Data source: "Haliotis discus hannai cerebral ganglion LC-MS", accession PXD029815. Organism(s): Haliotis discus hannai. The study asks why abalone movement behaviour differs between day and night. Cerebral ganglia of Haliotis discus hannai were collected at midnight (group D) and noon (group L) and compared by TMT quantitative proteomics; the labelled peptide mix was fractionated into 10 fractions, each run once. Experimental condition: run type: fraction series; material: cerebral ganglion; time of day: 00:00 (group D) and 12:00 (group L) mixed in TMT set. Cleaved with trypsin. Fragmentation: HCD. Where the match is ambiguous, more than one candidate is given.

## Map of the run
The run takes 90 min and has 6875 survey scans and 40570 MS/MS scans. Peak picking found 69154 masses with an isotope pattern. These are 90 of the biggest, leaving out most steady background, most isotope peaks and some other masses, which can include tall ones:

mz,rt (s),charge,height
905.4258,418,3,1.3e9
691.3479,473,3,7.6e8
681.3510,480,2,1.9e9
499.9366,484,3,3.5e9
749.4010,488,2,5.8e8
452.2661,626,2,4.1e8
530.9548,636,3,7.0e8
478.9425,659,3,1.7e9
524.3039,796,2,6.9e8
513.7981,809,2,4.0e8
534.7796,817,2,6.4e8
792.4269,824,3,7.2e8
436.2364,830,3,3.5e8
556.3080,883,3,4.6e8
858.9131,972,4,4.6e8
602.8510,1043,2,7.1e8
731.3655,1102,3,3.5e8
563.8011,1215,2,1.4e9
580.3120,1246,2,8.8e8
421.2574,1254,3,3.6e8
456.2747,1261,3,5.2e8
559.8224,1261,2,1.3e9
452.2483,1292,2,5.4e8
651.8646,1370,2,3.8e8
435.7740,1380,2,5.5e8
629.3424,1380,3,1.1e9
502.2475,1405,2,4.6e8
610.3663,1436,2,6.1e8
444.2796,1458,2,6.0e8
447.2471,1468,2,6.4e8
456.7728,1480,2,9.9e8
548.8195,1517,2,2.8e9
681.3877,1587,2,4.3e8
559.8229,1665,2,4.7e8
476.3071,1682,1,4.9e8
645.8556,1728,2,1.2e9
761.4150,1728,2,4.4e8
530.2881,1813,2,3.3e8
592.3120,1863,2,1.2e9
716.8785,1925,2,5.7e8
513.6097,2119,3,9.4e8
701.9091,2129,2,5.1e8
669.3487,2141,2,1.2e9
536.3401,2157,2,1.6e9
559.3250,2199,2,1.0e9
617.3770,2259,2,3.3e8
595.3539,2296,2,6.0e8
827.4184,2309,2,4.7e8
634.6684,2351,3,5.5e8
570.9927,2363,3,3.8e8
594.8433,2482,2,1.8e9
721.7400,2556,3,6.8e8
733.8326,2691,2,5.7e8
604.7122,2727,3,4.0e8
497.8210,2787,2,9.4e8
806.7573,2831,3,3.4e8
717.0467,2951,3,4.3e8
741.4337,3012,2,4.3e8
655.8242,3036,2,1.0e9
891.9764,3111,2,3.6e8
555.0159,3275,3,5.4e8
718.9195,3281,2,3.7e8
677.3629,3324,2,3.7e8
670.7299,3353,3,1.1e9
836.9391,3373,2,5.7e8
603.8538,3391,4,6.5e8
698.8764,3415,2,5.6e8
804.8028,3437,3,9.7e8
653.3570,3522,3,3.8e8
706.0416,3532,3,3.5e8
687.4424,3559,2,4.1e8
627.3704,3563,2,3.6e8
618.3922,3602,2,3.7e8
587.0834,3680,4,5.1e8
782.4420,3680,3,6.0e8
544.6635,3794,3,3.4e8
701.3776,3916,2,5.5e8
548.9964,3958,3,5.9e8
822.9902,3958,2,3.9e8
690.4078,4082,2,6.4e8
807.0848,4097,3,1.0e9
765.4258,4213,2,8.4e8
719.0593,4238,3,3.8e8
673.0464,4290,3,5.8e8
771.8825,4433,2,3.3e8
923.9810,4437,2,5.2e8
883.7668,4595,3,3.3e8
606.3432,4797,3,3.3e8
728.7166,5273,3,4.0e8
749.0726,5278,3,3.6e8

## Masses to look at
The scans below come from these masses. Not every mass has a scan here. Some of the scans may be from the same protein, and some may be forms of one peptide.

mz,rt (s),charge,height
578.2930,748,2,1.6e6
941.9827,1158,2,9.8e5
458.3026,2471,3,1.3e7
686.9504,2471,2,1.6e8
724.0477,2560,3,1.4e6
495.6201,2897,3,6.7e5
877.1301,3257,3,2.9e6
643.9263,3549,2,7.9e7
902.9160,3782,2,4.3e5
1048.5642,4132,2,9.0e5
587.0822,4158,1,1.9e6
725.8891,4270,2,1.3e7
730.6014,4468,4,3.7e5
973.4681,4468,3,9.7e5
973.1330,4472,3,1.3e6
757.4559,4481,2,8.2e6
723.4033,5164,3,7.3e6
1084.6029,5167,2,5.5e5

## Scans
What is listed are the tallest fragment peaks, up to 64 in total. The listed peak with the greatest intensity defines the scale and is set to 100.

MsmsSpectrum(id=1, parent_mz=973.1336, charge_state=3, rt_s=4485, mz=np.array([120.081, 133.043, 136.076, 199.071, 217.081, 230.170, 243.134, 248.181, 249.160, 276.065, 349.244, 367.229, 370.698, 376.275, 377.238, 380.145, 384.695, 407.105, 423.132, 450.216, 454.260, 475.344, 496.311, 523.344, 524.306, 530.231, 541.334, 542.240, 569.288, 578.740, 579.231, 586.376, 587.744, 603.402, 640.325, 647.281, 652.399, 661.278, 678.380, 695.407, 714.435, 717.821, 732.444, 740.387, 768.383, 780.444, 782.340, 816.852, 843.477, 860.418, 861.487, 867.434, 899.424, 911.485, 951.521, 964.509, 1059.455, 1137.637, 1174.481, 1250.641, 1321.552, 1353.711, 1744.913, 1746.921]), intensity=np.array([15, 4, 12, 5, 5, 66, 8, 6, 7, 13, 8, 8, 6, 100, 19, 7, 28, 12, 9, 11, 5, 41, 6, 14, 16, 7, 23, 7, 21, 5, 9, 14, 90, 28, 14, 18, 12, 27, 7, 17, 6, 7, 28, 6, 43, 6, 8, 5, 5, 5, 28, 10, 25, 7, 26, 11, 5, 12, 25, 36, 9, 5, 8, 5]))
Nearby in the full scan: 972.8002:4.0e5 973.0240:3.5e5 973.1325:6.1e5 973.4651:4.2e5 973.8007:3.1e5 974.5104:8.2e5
Ranking:
1. (tmt)-HSDAQMC(cam)DFLESEYLEEQVK(tmt) picked at isotope +1 (99%)
From: Ferritin (Q0MUS5, Haliotis discus)
Explained peaks: y1 at 376.275, b8²⁺ at 587.744, intact tag at 230.170, b5 at 768.383, y2 at 475.344, y5 at 861.487, y4 at 732.444, y3 at 603.402, b5²⁺ at 384.695, b9²⁺ at 661.278, b6 at 899.424, b8 at 1174.481, b3 at 569.288, Imm-F at 120.081, b4 at 640.325, y3-NH3 at 586.376, internal C(cam)D at 276.065, y7 at 1137.637, Imm-Y at 136.076, internal MC(cam)D at 407.105, b6²⁺ at 450.216, b9 at 1321.552, b8-NH3²⁺ at 579.231, internal C(cam)DF at 423.132, internal LE at 243.134, b1 at 367.229, b11²⁺ at 782.340, b7²⁺ at 530.231, b10²⁺ at 717.821, internal SEY at 380.145, y4-H2O at 714.435, a5 at 740.387, b7 at 1059.455, y9 at 1353.711, b12-H2O²⁺ at 816.852, y5-H2O at 843.477, b8-H2O²⁺ at 578.740, internal ES at 217.081, internal ES-H2O at 199.071, b2 at 454.260, Imm-C(cam) at 133.043

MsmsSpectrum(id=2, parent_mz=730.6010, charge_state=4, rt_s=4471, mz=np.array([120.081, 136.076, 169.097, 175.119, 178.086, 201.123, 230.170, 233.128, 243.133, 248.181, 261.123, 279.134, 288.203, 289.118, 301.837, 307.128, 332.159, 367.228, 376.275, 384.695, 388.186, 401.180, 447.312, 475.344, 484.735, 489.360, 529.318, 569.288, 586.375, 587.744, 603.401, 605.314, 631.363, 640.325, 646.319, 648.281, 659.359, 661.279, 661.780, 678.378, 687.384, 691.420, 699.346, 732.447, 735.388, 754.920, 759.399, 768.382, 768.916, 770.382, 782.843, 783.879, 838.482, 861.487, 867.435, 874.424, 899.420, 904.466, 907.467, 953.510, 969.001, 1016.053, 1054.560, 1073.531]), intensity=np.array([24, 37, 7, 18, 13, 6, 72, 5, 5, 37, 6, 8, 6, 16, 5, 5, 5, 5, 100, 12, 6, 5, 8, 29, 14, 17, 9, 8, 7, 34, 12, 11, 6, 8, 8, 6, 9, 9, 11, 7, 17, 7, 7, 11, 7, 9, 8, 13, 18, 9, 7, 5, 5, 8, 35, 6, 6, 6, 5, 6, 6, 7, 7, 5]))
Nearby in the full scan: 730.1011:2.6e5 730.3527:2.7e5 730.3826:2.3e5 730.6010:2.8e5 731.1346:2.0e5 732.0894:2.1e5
Ranking:
1. (tmt)-HSDAQMC(cam)DFLESEYLEEQVK(tmt) picked at isotope +3 (99%)
From: Ferritin (Q0MUS5, Haliotis discus)
Explained peaks: y1 at 376.275, intact tag at 230.170, Imm-Y at 136.076, b8²⁺ at 587.744, y2 at 475.344, Imm-F at 120.081, b5 at 768.382, b5²⁺ at 384.695, y3 at 603.401, b9²⁺+i at 661.780, y4 at 732.447, b9²⁺ at 661.279, y5 at 861.487, b4 at 640.325, b3 at 569.288, y3-NH3 at 586.375, b6 at 899.420, b1 at 367.228

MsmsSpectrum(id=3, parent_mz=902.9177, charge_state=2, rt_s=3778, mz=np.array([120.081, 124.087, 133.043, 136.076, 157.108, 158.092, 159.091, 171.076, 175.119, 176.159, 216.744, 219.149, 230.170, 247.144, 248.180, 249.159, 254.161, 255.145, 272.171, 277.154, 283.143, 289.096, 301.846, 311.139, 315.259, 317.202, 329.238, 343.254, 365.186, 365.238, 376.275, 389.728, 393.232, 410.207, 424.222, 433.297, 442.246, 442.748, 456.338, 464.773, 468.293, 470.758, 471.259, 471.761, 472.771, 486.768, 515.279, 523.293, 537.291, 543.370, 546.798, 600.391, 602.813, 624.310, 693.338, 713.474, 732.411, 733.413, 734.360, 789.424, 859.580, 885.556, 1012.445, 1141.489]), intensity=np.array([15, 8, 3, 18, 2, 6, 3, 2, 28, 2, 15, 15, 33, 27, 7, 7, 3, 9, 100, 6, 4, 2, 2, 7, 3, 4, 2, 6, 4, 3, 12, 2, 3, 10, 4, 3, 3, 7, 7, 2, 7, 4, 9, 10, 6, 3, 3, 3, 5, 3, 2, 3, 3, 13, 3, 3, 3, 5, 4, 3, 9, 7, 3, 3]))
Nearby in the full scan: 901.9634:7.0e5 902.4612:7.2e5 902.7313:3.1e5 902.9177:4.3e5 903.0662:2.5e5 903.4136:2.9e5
Ranking:
1. VFYLLC(cam)QEYSDDPR (40%)
From: Metalloprotease (A0A0E3IRT4, Haliotis discus), if the peptide is right
Explained peaks: y2 at 272.171, y1 at 175.119, b2 at 247.144, Imm-Y at 136.076, Imm-F at 120.081, a2 at 219.149, b3 at 410.207, y2-NH3 at 255.145, internal FY at 311.139, internal YL-CO at 249.159, internal YL at 277.154, y1-NH3 at 158.092, internal FYL at 424.222, internal FY-CO at 283.143, b4 at 523.293, y2-H2O at 254.161, Imm-C(cam) at 133.043, internal C(cam)Q at 289.096, y1-H2O at 157.108

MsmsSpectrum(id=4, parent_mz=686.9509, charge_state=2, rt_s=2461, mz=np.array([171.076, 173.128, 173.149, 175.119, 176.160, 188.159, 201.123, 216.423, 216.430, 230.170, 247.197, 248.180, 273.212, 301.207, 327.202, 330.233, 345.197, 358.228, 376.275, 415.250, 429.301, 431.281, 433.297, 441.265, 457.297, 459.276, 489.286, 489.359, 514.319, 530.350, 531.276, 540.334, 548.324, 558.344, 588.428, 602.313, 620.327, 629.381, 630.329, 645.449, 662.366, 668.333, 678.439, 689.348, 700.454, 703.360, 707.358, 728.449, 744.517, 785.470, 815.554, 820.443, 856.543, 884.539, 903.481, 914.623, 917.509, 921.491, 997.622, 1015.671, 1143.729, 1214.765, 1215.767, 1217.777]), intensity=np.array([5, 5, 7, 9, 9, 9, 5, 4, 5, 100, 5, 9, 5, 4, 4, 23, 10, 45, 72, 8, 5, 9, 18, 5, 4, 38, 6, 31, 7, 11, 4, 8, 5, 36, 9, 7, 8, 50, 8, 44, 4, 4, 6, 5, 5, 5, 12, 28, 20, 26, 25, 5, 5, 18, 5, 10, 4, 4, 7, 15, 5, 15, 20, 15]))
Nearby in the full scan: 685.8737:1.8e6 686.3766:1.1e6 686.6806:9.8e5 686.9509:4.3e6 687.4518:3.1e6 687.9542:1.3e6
Ranking:
1. DK(tmt)ALGAVLK(tmt) (95%)
From: Glycerol-3-phosphate dehydrogenase [NAD(+)] (Gpdc2, A0A4Y1XUI4, Haliotis discus)
Explained peaks: intact tag at 230.170, y1 at 376.275, y2 at 489.359, b6 at 785.470, y4²⁺ at 330.233, b7 at 884.539, y3 at 588.428, b8 at 997.622, prec-NH3²⁺ at 678.439, a7 at 856.543

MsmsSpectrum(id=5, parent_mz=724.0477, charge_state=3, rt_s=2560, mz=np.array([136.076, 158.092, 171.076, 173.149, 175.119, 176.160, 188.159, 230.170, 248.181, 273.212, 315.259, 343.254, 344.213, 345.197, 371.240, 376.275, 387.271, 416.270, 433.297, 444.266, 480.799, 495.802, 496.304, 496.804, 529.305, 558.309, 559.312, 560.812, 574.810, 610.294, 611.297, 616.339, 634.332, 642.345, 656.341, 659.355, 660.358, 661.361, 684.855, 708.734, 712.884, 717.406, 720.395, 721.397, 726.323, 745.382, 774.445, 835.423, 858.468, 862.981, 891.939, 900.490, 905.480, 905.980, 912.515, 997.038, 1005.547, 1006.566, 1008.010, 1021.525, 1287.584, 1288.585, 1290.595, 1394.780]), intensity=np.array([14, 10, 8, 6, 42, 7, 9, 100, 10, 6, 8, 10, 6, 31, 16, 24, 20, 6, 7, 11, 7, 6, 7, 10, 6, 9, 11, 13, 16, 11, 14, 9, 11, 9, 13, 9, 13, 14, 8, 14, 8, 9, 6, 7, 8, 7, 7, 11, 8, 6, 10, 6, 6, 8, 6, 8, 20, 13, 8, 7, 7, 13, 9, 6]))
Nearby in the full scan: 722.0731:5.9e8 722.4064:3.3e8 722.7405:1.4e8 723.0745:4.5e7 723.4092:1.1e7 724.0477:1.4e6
Ranking:
1. (tmt)-K(tmt)EGNTC(cam)YLENDLVR picked at isotope +1 (90%)
From: Metalloprotease (A0A0E3IRT4, Haliotis discus)
Explained peaks: intact tag at 230.170, y1 at 175.119, y3 at 387.271, b6²⁺ at 574.810, Imm-Y at 136.076, b7²⁺ at 656.341, b4²⁺ at 444.266, b11²⁺ at 891.939, y1-NH3 at 158.092, y5 at 616.339, b8²⁺ at 712.884, y7 at 858.468, y8 at 1021.525, y6 at 745.382

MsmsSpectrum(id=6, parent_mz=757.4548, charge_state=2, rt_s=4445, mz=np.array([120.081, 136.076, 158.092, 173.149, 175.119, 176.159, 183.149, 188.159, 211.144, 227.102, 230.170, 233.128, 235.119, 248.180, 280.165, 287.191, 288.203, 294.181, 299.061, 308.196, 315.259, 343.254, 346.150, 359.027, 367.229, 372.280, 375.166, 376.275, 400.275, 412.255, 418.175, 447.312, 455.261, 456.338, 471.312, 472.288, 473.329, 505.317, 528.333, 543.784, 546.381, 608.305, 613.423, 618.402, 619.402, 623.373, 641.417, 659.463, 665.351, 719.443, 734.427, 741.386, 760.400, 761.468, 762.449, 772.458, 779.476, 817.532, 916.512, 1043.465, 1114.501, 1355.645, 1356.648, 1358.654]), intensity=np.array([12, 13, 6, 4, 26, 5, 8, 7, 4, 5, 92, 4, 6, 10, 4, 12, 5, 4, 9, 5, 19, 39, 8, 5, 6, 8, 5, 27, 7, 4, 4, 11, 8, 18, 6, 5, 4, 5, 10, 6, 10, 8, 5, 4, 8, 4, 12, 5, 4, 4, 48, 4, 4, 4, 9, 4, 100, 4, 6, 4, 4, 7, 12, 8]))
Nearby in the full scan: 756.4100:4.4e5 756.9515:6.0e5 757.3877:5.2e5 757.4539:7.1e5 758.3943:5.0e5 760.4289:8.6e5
Ranking:
1. (tmt)-IIYDPPLPSLR picked at isotope +1 (99%)
From: Amine oxidase (A0A977R1B8, Haliotis discus)
Explained peaks: y7 at 779.476, intact tag at 230.170, b4 at 734.427, b1 at 343.254, y1 at 175.119, a1 at 315.259, b2 at 456.338, Imm-Y at 136.076, y7-NH3 at 762.449, y4-NH3 at 455.261, internal PL-CO at 183.149, b3 at 619.402, y1-NH3 at 158.092, internal PPL at 308.196, y4 at 472.288, y2 at 288.203, internal PL at 211.144, y7-H2O at 761.468

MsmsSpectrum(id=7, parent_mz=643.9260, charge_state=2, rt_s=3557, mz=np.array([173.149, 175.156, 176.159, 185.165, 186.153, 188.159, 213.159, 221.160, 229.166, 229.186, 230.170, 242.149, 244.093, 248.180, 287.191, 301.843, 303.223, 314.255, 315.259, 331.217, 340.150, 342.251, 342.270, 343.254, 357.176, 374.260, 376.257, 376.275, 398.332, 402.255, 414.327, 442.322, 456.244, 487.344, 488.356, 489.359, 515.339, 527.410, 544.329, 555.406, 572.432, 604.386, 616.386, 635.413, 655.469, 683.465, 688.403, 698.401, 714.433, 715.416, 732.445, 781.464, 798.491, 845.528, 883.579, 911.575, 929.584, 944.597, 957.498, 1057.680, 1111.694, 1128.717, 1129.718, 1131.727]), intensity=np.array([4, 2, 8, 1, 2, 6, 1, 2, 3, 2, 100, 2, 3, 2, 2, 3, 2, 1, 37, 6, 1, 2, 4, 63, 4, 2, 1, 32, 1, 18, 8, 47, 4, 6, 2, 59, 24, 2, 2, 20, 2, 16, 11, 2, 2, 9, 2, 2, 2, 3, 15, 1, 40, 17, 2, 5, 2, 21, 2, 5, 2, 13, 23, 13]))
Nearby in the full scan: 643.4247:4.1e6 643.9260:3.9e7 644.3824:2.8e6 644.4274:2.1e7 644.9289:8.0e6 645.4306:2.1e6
Ranking:
1. (tmt)-IVLQDIK(tmt) (98%)
From: Ferritin (Q0MUS5, Haliotis discus)
Explained peaks: intact tag at 230.170, b1 at 343.254, y2 at 489.359, b2 at 442.322, b5 at 798.491, a1 at 315.259, y1 at 376.275, y6 at 944.597, b3 at 555.406, y5 at 845.528, y3 at 604.386, y4 at 732.445, b4 at 683.465, a2 at 414.327, b6 at 911.575, internal LQD at 357.176, internal VLQD at 456.244, y4-NH3 at 715.416, internal QD at 244.093, a4 at 655.469, a3 at 527.410, y4-H2O at 714.433, prec-NH3²⁺ at 635.413, internal LQ at 242.149, a6 at 883.579, internal VL-CO at 185.165, b5-NH3 at 781.464, internal VL at 213.159

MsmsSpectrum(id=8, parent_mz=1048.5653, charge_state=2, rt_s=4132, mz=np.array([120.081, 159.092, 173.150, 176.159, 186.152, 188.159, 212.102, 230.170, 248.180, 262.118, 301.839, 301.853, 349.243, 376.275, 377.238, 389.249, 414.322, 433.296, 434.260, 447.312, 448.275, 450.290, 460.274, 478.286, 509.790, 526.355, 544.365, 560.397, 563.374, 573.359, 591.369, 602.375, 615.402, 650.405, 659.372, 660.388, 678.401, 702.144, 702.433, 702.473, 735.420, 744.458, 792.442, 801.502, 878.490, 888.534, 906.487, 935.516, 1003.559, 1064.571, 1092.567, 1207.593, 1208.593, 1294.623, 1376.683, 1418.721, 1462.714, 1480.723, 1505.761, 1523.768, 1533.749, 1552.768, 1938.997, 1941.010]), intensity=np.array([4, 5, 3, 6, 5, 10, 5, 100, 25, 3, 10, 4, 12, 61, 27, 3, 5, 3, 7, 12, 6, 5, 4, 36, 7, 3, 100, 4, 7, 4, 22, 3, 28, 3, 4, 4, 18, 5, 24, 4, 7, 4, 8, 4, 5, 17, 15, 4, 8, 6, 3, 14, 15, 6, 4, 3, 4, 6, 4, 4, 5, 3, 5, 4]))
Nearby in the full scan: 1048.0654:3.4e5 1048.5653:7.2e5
Ranking:
1. (tmt)-FTLSGGNWDSVSAPAK(tmt) picked at isotope +1 (99%)
From: non-specific serine/threonine protein kinase (S6K, A0A8F5XZH4, Haliotis discus)
Explained peaks: intact tag at 230.170, y3 at 544.365, y1 at 376.275, b2 at 478.286, y4 at 615.402, b1 at 377.238, y5 at 702.433, b3 at 591.369, b4 at 678.401, y7 at 888.534, b9+i at 1208.593, b7 at 906.487, b9 at 1207.593, y2 at 447.312, a1 at 349.243, y8 at 1003.559, b6 at 792.442, b5 at 735.420, a3 at 563.374, b12 at 1480.723, a8 at 1064.571, b10 at 1294.623, a7 at 878.490, a2 at 450.290, Imm-W at 159.092, b13-H2O at 1533.749, b3-H2O at 573.359, y6 at 801.502, b4-H2O at 660.388, b2-H2O at 460.274, Imm-F at 120.081, b12-H2O at 1462.714, b8 at 1092.567, y3-H2O at 526.355, a4 at 650.405

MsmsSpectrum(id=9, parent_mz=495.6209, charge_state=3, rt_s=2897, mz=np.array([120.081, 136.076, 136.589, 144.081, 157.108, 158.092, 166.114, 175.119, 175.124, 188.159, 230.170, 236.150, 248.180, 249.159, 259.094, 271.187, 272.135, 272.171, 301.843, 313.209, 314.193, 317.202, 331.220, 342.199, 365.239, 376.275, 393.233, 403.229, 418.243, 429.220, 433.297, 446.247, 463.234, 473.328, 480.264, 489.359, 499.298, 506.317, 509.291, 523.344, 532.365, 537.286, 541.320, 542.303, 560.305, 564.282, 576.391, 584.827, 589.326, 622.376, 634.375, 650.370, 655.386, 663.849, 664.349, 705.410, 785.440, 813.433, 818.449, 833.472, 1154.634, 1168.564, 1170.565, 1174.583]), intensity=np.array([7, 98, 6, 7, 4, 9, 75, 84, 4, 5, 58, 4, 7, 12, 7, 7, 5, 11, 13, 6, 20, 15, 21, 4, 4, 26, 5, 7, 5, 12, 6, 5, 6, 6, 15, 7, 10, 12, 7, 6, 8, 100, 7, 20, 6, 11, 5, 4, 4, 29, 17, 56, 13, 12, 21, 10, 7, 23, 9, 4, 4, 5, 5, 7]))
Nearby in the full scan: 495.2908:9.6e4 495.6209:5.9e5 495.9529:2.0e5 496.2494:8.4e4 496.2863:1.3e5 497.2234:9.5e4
Ranking:
1. (tmt)-SYGIYIIDRR (99%)
From: Glycogen [starch] synthase (Gys, A0A4P2VNX2, Haliotis discus)
Explained peaks: b3 at 537.286, Imm-Y at 136.076, y1 at 175.119, y2²⁺ at 166.114, intact tag at 230.170, b4 at 650.370, a4 at 622.376, b5 at 813.433, y2 at 331.220, y4-NH3 at 542.303, y2-NH3 at 314.193, b1 at 317.202, b2 at 480.264, y5-NH3 at 655.386, y3-NH3 at 429.220, y1-NH3 at 158.092, y6-NH3 at 818.449, y4-H2O at 541.320, a5 at 785.440, a3 at 509.291, y2-H2O at 313.209, y3 at 446.247, y6²⁺ at 418.243, internal DR at 272.135, y9²⁺ at 584.827, b8 at 1154.634, y1-H2O at 157.108

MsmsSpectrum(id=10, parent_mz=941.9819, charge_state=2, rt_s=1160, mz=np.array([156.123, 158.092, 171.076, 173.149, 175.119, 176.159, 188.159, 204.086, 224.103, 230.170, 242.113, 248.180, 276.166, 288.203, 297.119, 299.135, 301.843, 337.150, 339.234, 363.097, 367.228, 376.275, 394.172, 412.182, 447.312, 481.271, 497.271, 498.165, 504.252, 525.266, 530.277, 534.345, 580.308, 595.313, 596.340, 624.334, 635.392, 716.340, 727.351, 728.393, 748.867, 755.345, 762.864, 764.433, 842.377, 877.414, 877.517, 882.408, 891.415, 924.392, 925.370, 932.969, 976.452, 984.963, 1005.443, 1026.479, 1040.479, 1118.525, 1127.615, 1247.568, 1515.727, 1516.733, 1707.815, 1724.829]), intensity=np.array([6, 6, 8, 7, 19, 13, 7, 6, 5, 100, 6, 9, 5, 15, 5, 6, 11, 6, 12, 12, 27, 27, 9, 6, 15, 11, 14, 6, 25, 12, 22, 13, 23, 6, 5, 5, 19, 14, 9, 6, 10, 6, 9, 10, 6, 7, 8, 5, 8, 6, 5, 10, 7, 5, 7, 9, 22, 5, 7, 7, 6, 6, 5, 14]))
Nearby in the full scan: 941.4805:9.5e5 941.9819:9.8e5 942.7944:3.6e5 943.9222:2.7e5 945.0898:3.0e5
Ranking:
1. (tmt)-HNNC(cam)SYLETSAK(tmt) picked at isotope +1 (99%)
From: small monomeric GTPase (RAP1, A0AA49KFH7, Haliotis discus)
Explained peaks: intact tag at 230.170, b1 at 367.228, y1 at 376.275, y4 at 635.392, y2 at 447.312, y3 at 534.345, a1 at 339.234, b2 at 481.271, prec-NH3²⁺ at 932.969, y5 at 764.433, a4 at 727.351, y6 at 877.517, b8 at 1247.568, y8 at 1127.615, b6 at 1005.443, y11+i at 1516.733, b4 at 755.345, y11 at 1515.727, b3 at 595.313, b5 at 842.377, b7 at 1118.525

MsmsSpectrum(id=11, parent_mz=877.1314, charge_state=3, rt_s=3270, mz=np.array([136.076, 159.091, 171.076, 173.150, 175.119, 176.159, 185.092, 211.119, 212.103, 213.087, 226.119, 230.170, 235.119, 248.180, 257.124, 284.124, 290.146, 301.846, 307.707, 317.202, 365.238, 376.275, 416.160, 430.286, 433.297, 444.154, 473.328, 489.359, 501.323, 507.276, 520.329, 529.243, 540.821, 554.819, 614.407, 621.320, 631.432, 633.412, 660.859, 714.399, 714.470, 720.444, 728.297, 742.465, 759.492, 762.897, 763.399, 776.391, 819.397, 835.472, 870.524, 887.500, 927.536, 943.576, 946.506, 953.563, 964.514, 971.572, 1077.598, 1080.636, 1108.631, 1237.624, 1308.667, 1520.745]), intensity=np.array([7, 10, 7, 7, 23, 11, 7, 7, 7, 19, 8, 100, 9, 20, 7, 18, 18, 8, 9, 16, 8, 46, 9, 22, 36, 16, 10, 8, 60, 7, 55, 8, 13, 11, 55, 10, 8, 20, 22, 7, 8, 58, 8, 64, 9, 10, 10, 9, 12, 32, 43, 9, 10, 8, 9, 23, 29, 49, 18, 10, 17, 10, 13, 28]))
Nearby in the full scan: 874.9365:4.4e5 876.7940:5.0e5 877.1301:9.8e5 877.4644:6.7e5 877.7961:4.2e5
Ranking:
1. (tmt)-SLALQQTHPDAC(cam)LEDSLSGK(tmt) picked at isotope +1 (99%)
From: Glycogen [starch] synthase (Gys, A0A4P2VNX2, Haliotis discus)
Explained peaks: intact tag at 230.170, b5 at 742.465, b3 at 501.323, y5 at 720.444, b4 at 614.407, y3 at 520.329, b7 at 971.572, y1 at 376.275, b6 at 870.524, y2 at 433.297, y6 at 835.472, y7 at 964.514, y12 at 1520.745, b7-H2O at 953.563, b2 at 430.286, b10²⁺ at 660.859, y4 at 633.412, internal PD at 213.087, y8 at 1077.598, internal PDA at 284.124, b8 at 1108.631, internal PDAC(cam) at 444.154, b1 at 317.202, y10 at 1308.667, b8²⁺ at 554.819, a3 at 473.328, y9 at 1237.624, a8 at 1080.636, b12²⁺ at 776.391, internal HP at 235.119, y7-H2O at 946.506, a7 at 943.576, a5 at 714.470, internal PD-CO at 185.092, internal QQ at 257.124

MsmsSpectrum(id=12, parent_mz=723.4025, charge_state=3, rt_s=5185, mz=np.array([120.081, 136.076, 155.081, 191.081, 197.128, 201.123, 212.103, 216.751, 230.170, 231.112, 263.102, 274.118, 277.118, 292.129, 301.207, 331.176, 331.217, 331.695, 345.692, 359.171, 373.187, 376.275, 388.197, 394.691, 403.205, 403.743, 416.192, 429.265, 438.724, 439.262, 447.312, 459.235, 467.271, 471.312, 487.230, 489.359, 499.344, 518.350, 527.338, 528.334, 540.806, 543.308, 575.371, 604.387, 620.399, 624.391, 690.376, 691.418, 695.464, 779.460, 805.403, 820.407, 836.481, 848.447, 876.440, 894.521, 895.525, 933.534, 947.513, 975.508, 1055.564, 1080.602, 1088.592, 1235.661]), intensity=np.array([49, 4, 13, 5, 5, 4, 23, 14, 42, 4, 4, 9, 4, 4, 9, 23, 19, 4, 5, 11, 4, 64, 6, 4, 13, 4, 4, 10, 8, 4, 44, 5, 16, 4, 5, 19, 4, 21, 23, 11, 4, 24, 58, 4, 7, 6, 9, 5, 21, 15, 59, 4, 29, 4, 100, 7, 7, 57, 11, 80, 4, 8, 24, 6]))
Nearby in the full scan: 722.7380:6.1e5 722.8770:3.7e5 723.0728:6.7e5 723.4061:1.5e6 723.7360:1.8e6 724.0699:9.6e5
Ranking: no reliable match

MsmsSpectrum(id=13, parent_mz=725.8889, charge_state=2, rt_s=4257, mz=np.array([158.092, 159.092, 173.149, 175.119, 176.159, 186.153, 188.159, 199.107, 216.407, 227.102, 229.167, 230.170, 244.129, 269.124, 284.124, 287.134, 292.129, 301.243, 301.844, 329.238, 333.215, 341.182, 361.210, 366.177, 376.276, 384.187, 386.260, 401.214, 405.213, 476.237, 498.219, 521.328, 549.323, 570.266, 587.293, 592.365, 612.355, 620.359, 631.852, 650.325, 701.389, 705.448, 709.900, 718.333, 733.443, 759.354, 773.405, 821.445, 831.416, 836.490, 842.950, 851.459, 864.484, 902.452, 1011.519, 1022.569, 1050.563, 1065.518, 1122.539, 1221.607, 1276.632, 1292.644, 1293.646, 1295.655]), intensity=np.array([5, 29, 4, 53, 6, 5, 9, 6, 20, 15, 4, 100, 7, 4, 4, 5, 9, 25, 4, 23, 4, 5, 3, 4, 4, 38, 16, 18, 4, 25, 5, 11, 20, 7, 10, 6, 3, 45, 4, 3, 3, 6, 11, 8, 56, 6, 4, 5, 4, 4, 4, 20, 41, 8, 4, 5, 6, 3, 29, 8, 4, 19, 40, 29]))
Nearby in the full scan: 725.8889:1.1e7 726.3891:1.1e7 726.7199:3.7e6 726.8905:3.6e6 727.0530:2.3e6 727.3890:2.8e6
Ranking:
1. (tmt)-VGYAIMWPER (99%)
From: Metalloprotease (A0A0E3IRT4, Haliotis discus)
Explained peaks: intact tag at 230.170, b5 at 733.443, y1 at 175.119, b4 at 620.359, b6 at 864.484, y3-NH3 at 384.187, y9 at 1122.539, Imm-W at 159.092, a1 at 301.243, b1 at 329.238, b3 at 549.323, y3 at 401.214, b2 at 386.260, internal PE at 227.102, a3 at 521.328, y4 at 587.293, internal GYA at 292.129, y7 at 902.452, y5 at 718.333, y4-NH3 at 570.266, a5 at 705.448, b7 at 1050.563, internal PE-CO at 199.107, a4 at 592.365, y1-NH3 at 158.092, a7 at 1022.569, y2-NH3 at 287.134, internal GYAI at 405.213, a6 at 836.490, y6 at 831.416, y8 at 1065.518

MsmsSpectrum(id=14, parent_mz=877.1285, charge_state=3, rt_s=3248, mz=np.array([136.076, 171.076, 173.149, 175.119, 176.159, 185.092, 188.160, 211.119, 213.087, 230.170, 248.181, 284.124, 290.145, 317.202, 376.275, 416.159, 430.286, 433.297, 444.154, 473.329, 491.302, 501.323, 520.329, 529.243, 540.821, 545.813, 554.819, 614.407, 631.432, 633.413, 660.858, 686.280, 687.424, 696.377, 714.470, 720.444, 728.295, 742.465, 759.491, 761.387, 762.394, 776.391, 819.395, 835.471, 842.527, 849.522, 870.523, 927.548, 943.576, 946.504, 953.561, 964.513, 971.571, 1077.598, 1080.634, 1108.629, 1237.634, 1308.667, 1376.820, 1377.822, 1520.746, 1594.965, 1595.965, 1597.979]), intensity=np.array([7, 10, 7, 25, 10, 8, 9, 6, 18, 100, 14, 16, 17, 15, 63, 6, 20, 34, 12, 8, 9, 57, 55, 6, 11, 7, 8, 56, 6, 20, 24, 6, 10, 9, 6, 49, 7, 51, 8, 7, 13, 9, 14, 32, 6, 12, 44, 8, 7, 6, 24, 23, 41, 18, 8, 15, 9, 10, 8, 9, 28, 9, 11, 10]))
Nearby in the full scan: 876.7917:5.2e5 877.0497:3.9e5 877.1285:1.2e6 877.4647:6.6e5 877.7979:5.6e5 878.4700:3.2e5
Ranking:
1. (tmt)-SLALQQTHPDAC(cam)LEDSLSGK(tmt) picked at isotope +1 (99%)
From: Glycogen [starch] synthase (Gys, A0A4P2VNX2, Haliotis discus)
Explained peaks: intact tag at 230.170, y1 at 376.275, b3 at 501.323, b4 at 614.407, y3 at 520.329, b5 at 742.465, y5 at 720.444, b6 at 870.523, b7 at 971.571, y2 at 433.297, y6 at 835.471, y12 at 1520.746, b10²⁺ at 660.858, b7-H2O at 953.561, y7 at 964.513, y4 at 633.413, b2 at 430.286, y8 at 1077.598, internal PD at 213.087, internal PDA at 284.124, b1 at 317.202, b8 at 1108.629, internal PDAC(cam) at 444.154, y10 at 1308.667, y9 at 1237.634, b11²⁺ at 696.377, b12²⁺ at 776.391, a8 at 1080.634, b8²⁺ at 554.819, a3 at 473.329, internal PD-CO at 185.092, a7 at 943.576, b8-H2O²⁺ at 545.813, internal PDAC(cam)LE at 686.280, y7-H2O at 946.504, a6 at 842.527, a5 at 714.470

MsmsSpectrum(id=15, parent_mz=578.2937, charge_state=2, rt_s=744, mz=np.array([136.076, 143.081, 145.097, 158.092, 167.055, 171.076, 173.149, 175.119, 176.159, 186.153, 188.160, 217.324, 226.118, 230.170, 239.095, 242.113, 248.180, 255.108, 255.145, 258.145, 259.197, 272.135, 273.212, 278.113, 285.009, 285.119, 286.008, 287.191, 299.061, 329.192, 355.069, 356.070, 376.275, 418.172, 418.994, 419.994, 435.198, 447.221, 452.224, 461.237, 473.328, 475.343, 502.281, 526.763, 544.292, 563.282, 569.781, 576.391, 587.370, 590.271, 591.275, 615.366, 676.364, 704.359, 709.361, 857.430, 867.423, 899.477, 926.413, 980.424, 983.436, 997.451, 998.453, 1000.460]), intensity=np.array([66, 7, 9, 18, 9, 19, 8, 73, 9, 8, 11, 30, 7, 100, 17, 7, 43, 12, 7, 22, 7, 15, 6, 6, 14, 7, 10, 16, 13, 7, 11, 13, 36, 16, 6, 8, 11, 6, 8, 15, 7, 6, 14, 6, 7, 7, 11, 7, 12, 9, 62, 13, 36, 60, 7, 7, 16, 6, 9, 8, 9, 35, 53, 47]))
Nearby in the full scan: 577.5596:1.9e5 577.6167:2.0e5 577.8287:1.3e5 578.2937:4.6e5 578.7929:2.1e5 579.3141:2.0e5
Ranking:
1. (tmt)-GC(cam)SGIYNR (99%)
From: Metalloprotease (A0A0E3IRT4, Haliotis discus)
Explained peaks: intact tag at 230.170, y1 at 175.119, Imm-Y at 136.076, b4 at 591.275, b5 at 704.359, a5 at 676.364, internal SGI at 258.145, y1-NH3 at 158.092, b6 at 867.423, internal C(cam)SGI at 418.172, b1 at 287.191, y2-NH3 at 272.135, y7²⁺ at 435.198, prec-NH3²⁺ at 569.781, y3 at 452.224, y6 at 709.361, a4 at 563.282, a1 at 259.197, b2 at 447.221

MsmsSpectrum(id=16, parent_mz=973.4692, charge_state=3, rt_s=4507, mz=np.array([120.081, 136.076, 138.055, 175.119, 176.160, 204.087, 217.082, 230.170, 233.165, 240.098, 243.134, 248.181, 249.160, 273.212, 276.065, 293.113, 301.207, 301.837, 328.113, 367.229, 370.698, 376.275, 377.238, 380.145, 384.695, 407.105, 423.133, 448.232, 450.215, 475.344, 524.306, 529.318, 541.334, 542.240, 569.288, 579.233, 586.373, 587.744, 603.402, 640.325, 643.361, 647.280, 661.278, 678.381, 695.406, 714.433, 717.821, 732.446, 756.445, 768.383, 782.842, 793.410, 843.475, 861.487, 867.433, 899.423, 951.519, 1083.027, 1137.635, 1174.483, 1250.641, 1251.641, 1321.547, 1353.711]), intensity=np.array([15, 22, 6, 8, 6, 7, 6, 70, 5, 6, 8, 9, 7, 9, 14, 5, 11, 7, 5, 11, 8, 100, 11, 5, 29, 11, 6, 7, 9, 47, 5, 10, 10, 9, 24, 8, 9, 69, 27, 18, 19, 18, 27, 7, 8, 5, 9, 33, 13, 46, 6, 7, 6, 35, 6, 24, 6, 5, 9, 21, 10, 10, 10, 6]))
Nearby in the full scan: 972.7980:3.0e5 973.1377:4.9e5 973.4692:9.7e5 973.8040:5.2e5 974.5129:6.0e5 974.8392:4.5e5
Ranking:
1. (tmt)-HSDAQMC(cam)DFLESEYLEEQVK(tmt) picked at isotope +2 (99%)
From: Ferritin (Q0MUS5, Haliotis discus)
Explained peaks: y1 at 376.275, intact tag at 230.170, b8²⁺ at 587.744, y2 at 475.344, b5 at 768.383, y5 at 861.487, y4 at 732.446, b5²⁺ at 384.695, y3 at 603.402, b9²⁺ at 661.278, b6 at 899.423, b3 at 569.288, Imm-Y at 136.076, b8 at 1174.483, b4 at 640.325, Imm-F at 120.081, internal C(cam)D at 276.065, internal MC(cam)D at 407.105, b1 at 367.229, b9 at 1321.547, b6²⁺ at 450.215, y7 at 1137.635, y3-NH3 at 586.373, b10²⁺ at 717.821, b8-NH3²⁺ at 579.233, internal LE at 243.134, internal C(cam)DF at 423.133, internal ES at 217.082, y9 at 1353.711, y5-H2O at 843.475, internal SEY at 380.145, y4-H2O at 714.433, internal EY at 293.113

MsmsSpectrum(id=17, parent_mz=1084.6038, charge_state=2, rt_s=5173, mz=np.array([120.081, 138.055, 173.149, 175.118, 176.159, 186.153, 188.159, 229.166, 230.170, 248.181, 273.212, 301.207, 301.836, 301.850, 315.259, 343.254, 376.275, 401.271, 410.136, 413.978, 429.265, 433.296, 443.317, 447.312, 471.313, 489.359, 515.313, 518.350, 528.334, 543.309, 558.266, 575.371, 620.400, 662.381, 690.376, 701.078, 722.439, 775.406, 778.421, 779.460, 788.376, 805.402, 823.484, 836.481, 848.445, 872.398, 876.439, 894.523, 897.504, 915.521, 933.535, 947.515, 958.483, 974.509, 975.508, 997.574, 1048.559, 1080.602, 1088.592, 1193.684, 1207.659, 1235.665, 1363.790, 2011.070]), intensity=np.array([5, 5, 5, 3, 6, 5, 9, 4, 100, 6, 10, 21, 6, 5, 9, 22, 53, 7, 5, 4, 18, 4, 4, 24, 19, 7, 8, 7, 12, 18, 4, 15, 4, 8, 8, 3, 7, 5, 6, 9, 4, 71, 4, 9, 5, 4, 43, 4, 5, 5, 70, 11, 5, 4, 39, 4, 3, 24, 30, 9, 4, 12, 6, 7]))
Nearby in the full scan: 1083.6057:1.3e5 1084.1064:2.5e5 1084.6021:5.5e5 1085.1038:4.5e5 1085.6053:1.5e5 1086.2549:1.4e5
Ranking:
1. (tmt)-LQGPPTAFEVNYMLK(tmt) picked at isotope +2 (85%)
From: Glycerol-3-phosphate dehydrogenase [NAD(+)] (Gpdc2, A0A4Y1XUI4, Haliotis discus)
Explained peaks: intact tag at 230.170, y1 at 376.275, b1 at 343.254, b2 at 471.313, b3 at 528.334, a1 at 315.259, b5 at 722.439, y2 at 489.359, y13²⁺ at 848.445, y5 at 897.504, Imm-F at 120.081, y3 at 620.400, b7 at 894.523, b6 at 823.484, a2 at 443.317

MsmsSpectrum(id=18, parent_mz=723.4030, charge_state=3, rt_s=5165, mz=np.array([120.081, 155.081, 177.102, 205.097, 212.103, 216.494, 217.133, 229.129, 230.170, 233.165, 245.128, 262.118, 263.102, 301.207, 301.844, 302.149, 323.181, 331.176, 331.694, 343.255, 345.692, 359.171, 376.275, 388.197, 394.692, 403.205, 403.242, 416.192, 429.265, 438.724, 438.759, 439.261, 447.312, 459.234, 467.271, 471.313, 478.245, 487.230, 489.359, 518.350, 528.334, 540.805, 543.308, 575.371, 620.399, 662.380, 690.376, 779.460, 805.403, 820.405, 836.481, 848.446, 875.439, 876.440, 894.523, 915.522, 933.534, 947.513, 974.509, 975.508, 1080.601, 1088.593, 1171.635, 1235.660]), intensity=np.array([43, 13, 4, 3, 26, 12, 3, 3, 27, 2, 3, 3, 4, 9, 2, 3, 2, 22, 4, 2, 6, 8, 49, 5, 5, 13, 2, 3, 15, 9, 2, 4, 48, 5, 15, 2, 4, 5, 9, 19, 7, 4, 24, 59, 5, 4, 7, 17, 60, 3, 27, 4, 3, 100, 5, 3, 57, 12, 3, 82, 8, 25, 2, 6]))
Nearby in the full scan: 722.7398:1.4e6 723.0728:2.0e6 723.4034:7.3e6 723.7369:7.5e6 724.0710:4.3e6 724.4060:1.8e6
Ranking:
1. (tmt)-LQGPPTAFEVN(deam)YMLK(tmt) picked at isotope +1 (30%)
From: Glycerol-3-phosphate dehydrogenase [NAD(+)] (Gpdc2, A0A4Y1XUI4, Haliotis discus), if the peptide is right
Explained peaks: y1 at 376.275, Imm-F at 120.081, intact tag at 230.170, y2 at 489.359, b3 at 528.334, b7 at 894.523, y3 at 620.399, b2 at 471.313, b1 at 343.255

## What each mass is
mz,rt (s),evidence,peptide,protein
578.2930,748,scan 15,(tmt)-GC(cam)SGIYNR,Metalloprotease (A0A0E3IRT4)
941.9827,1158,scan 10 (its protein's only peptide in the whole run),(tmt)-HNNC(cam)SYLETSAK(tmt) picked at isotope +1,RAP1 (rests on one peptide)
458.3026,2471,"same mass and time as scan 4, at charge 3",DK(tmt)ALGAVLK(tmt),Gpdc2
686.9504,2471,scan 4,DK(tmt)ALGAVLK(tmt),Gpdc2
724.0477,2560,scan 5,(tmt)-K(tmt)EGNTC(cam)YLENDLVR picked at isotope +1,Metalloprotease (A0A0E3IRT4)
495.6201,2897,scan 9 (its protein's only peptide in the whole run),(tmt)-SYGIYIIDRR,Gys (rests on one peptide)
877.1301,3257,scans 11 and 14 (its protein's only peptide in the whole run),(tmt)-SLALQQTHPDAC(cam)LEDSLSGK(tmt) picked at isotope +1,Gys (rests on one peptide)
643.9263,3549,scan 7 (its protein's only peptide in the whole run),(tmt)-IVLQDIK(tmt),Ferritin (Q0MUS5) (rests on one peptide)
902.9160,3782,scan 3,VFYLLC(cam)QEYSDDPR (only a guess),"Metalloprotease (A0A0E3IRT4), if the peptide is right"
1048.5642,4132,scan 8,(tmt)-FTLSGGNWDSVSAPAK(tmt) picked at isotope +1,S6K
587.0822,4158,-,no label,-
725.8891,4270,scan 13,(tmt)-VGYAIMWPER,Metalloprotease (A0A0E3IRT4)
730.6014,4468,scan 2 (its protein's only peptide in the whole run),(tmt)-HSDAQMC(cam)DFLESEYLEEQVK(tmt) picked at isotope +3,Ferritin (Q0MUS5) (rests on one peptide)
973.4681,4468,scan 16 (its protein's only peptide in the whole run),(tmt)-HSDAQMC(cam)DFLESEYLEEQVK(tmt) picked at isotope +2,Ferritin (Q0MUS5) (rests on one peptide)
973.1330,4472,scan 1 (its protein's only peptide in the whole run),(tmt)-HSDAQMC(cam)DFLESEYLEEQVK(tmt) picked at isotope +1,Ferritin (Q0MUS5) (rests on one peptide)
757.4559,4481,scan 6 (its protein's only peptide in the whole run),(tmt)-IIYDPPLPSLR picked at isotope +1,Amine oxidase (A0A977R1B8) (rests on one peptide)
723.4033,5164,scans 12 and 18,(tmt)-LQGPPTAFEVN(deam)YMLK(tmt) picked at isotope +1 (only a guess),"Gpdc2, if the peptide is right"
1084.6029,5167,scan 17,(tmt)-LQGPPTAFEVNYMLK(tmt) picked at isotope +2,Gpdc2

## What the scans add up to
- Scans 1, 2, 7 and 16: 2 peptides of Ferritin (Q0MUS5, Haliotis discus). These scans cover residues 78-84 and 122-141 of its 171 residues.
- Scans 4 and 17: 2 peptides of Glycerol-3-phosphate dehydrogenase [NAD(+)] (Gpdc2, A0A4Y1XUI4, Haliotis discus). These scans cover residues 174-182 and 300-314 of its 352 residues. Scan 18 may belong here too.
- Scans 5, 13 and 15: 3 peptides of Metalloprotease (A0A0E3IRT4, Haliotis discus). These scans cover residues 256-269, 416-425 and 454-461 of its 667 residues. Scan 3 may belong here too.
- Scans 9, 11 and 14: 2 peptides of Glycogen [starch] synthase (Gys, A0A4P2VNX2, Haliotis discus). These scans cover residues 556-565 and 619-638 of its 681 residues.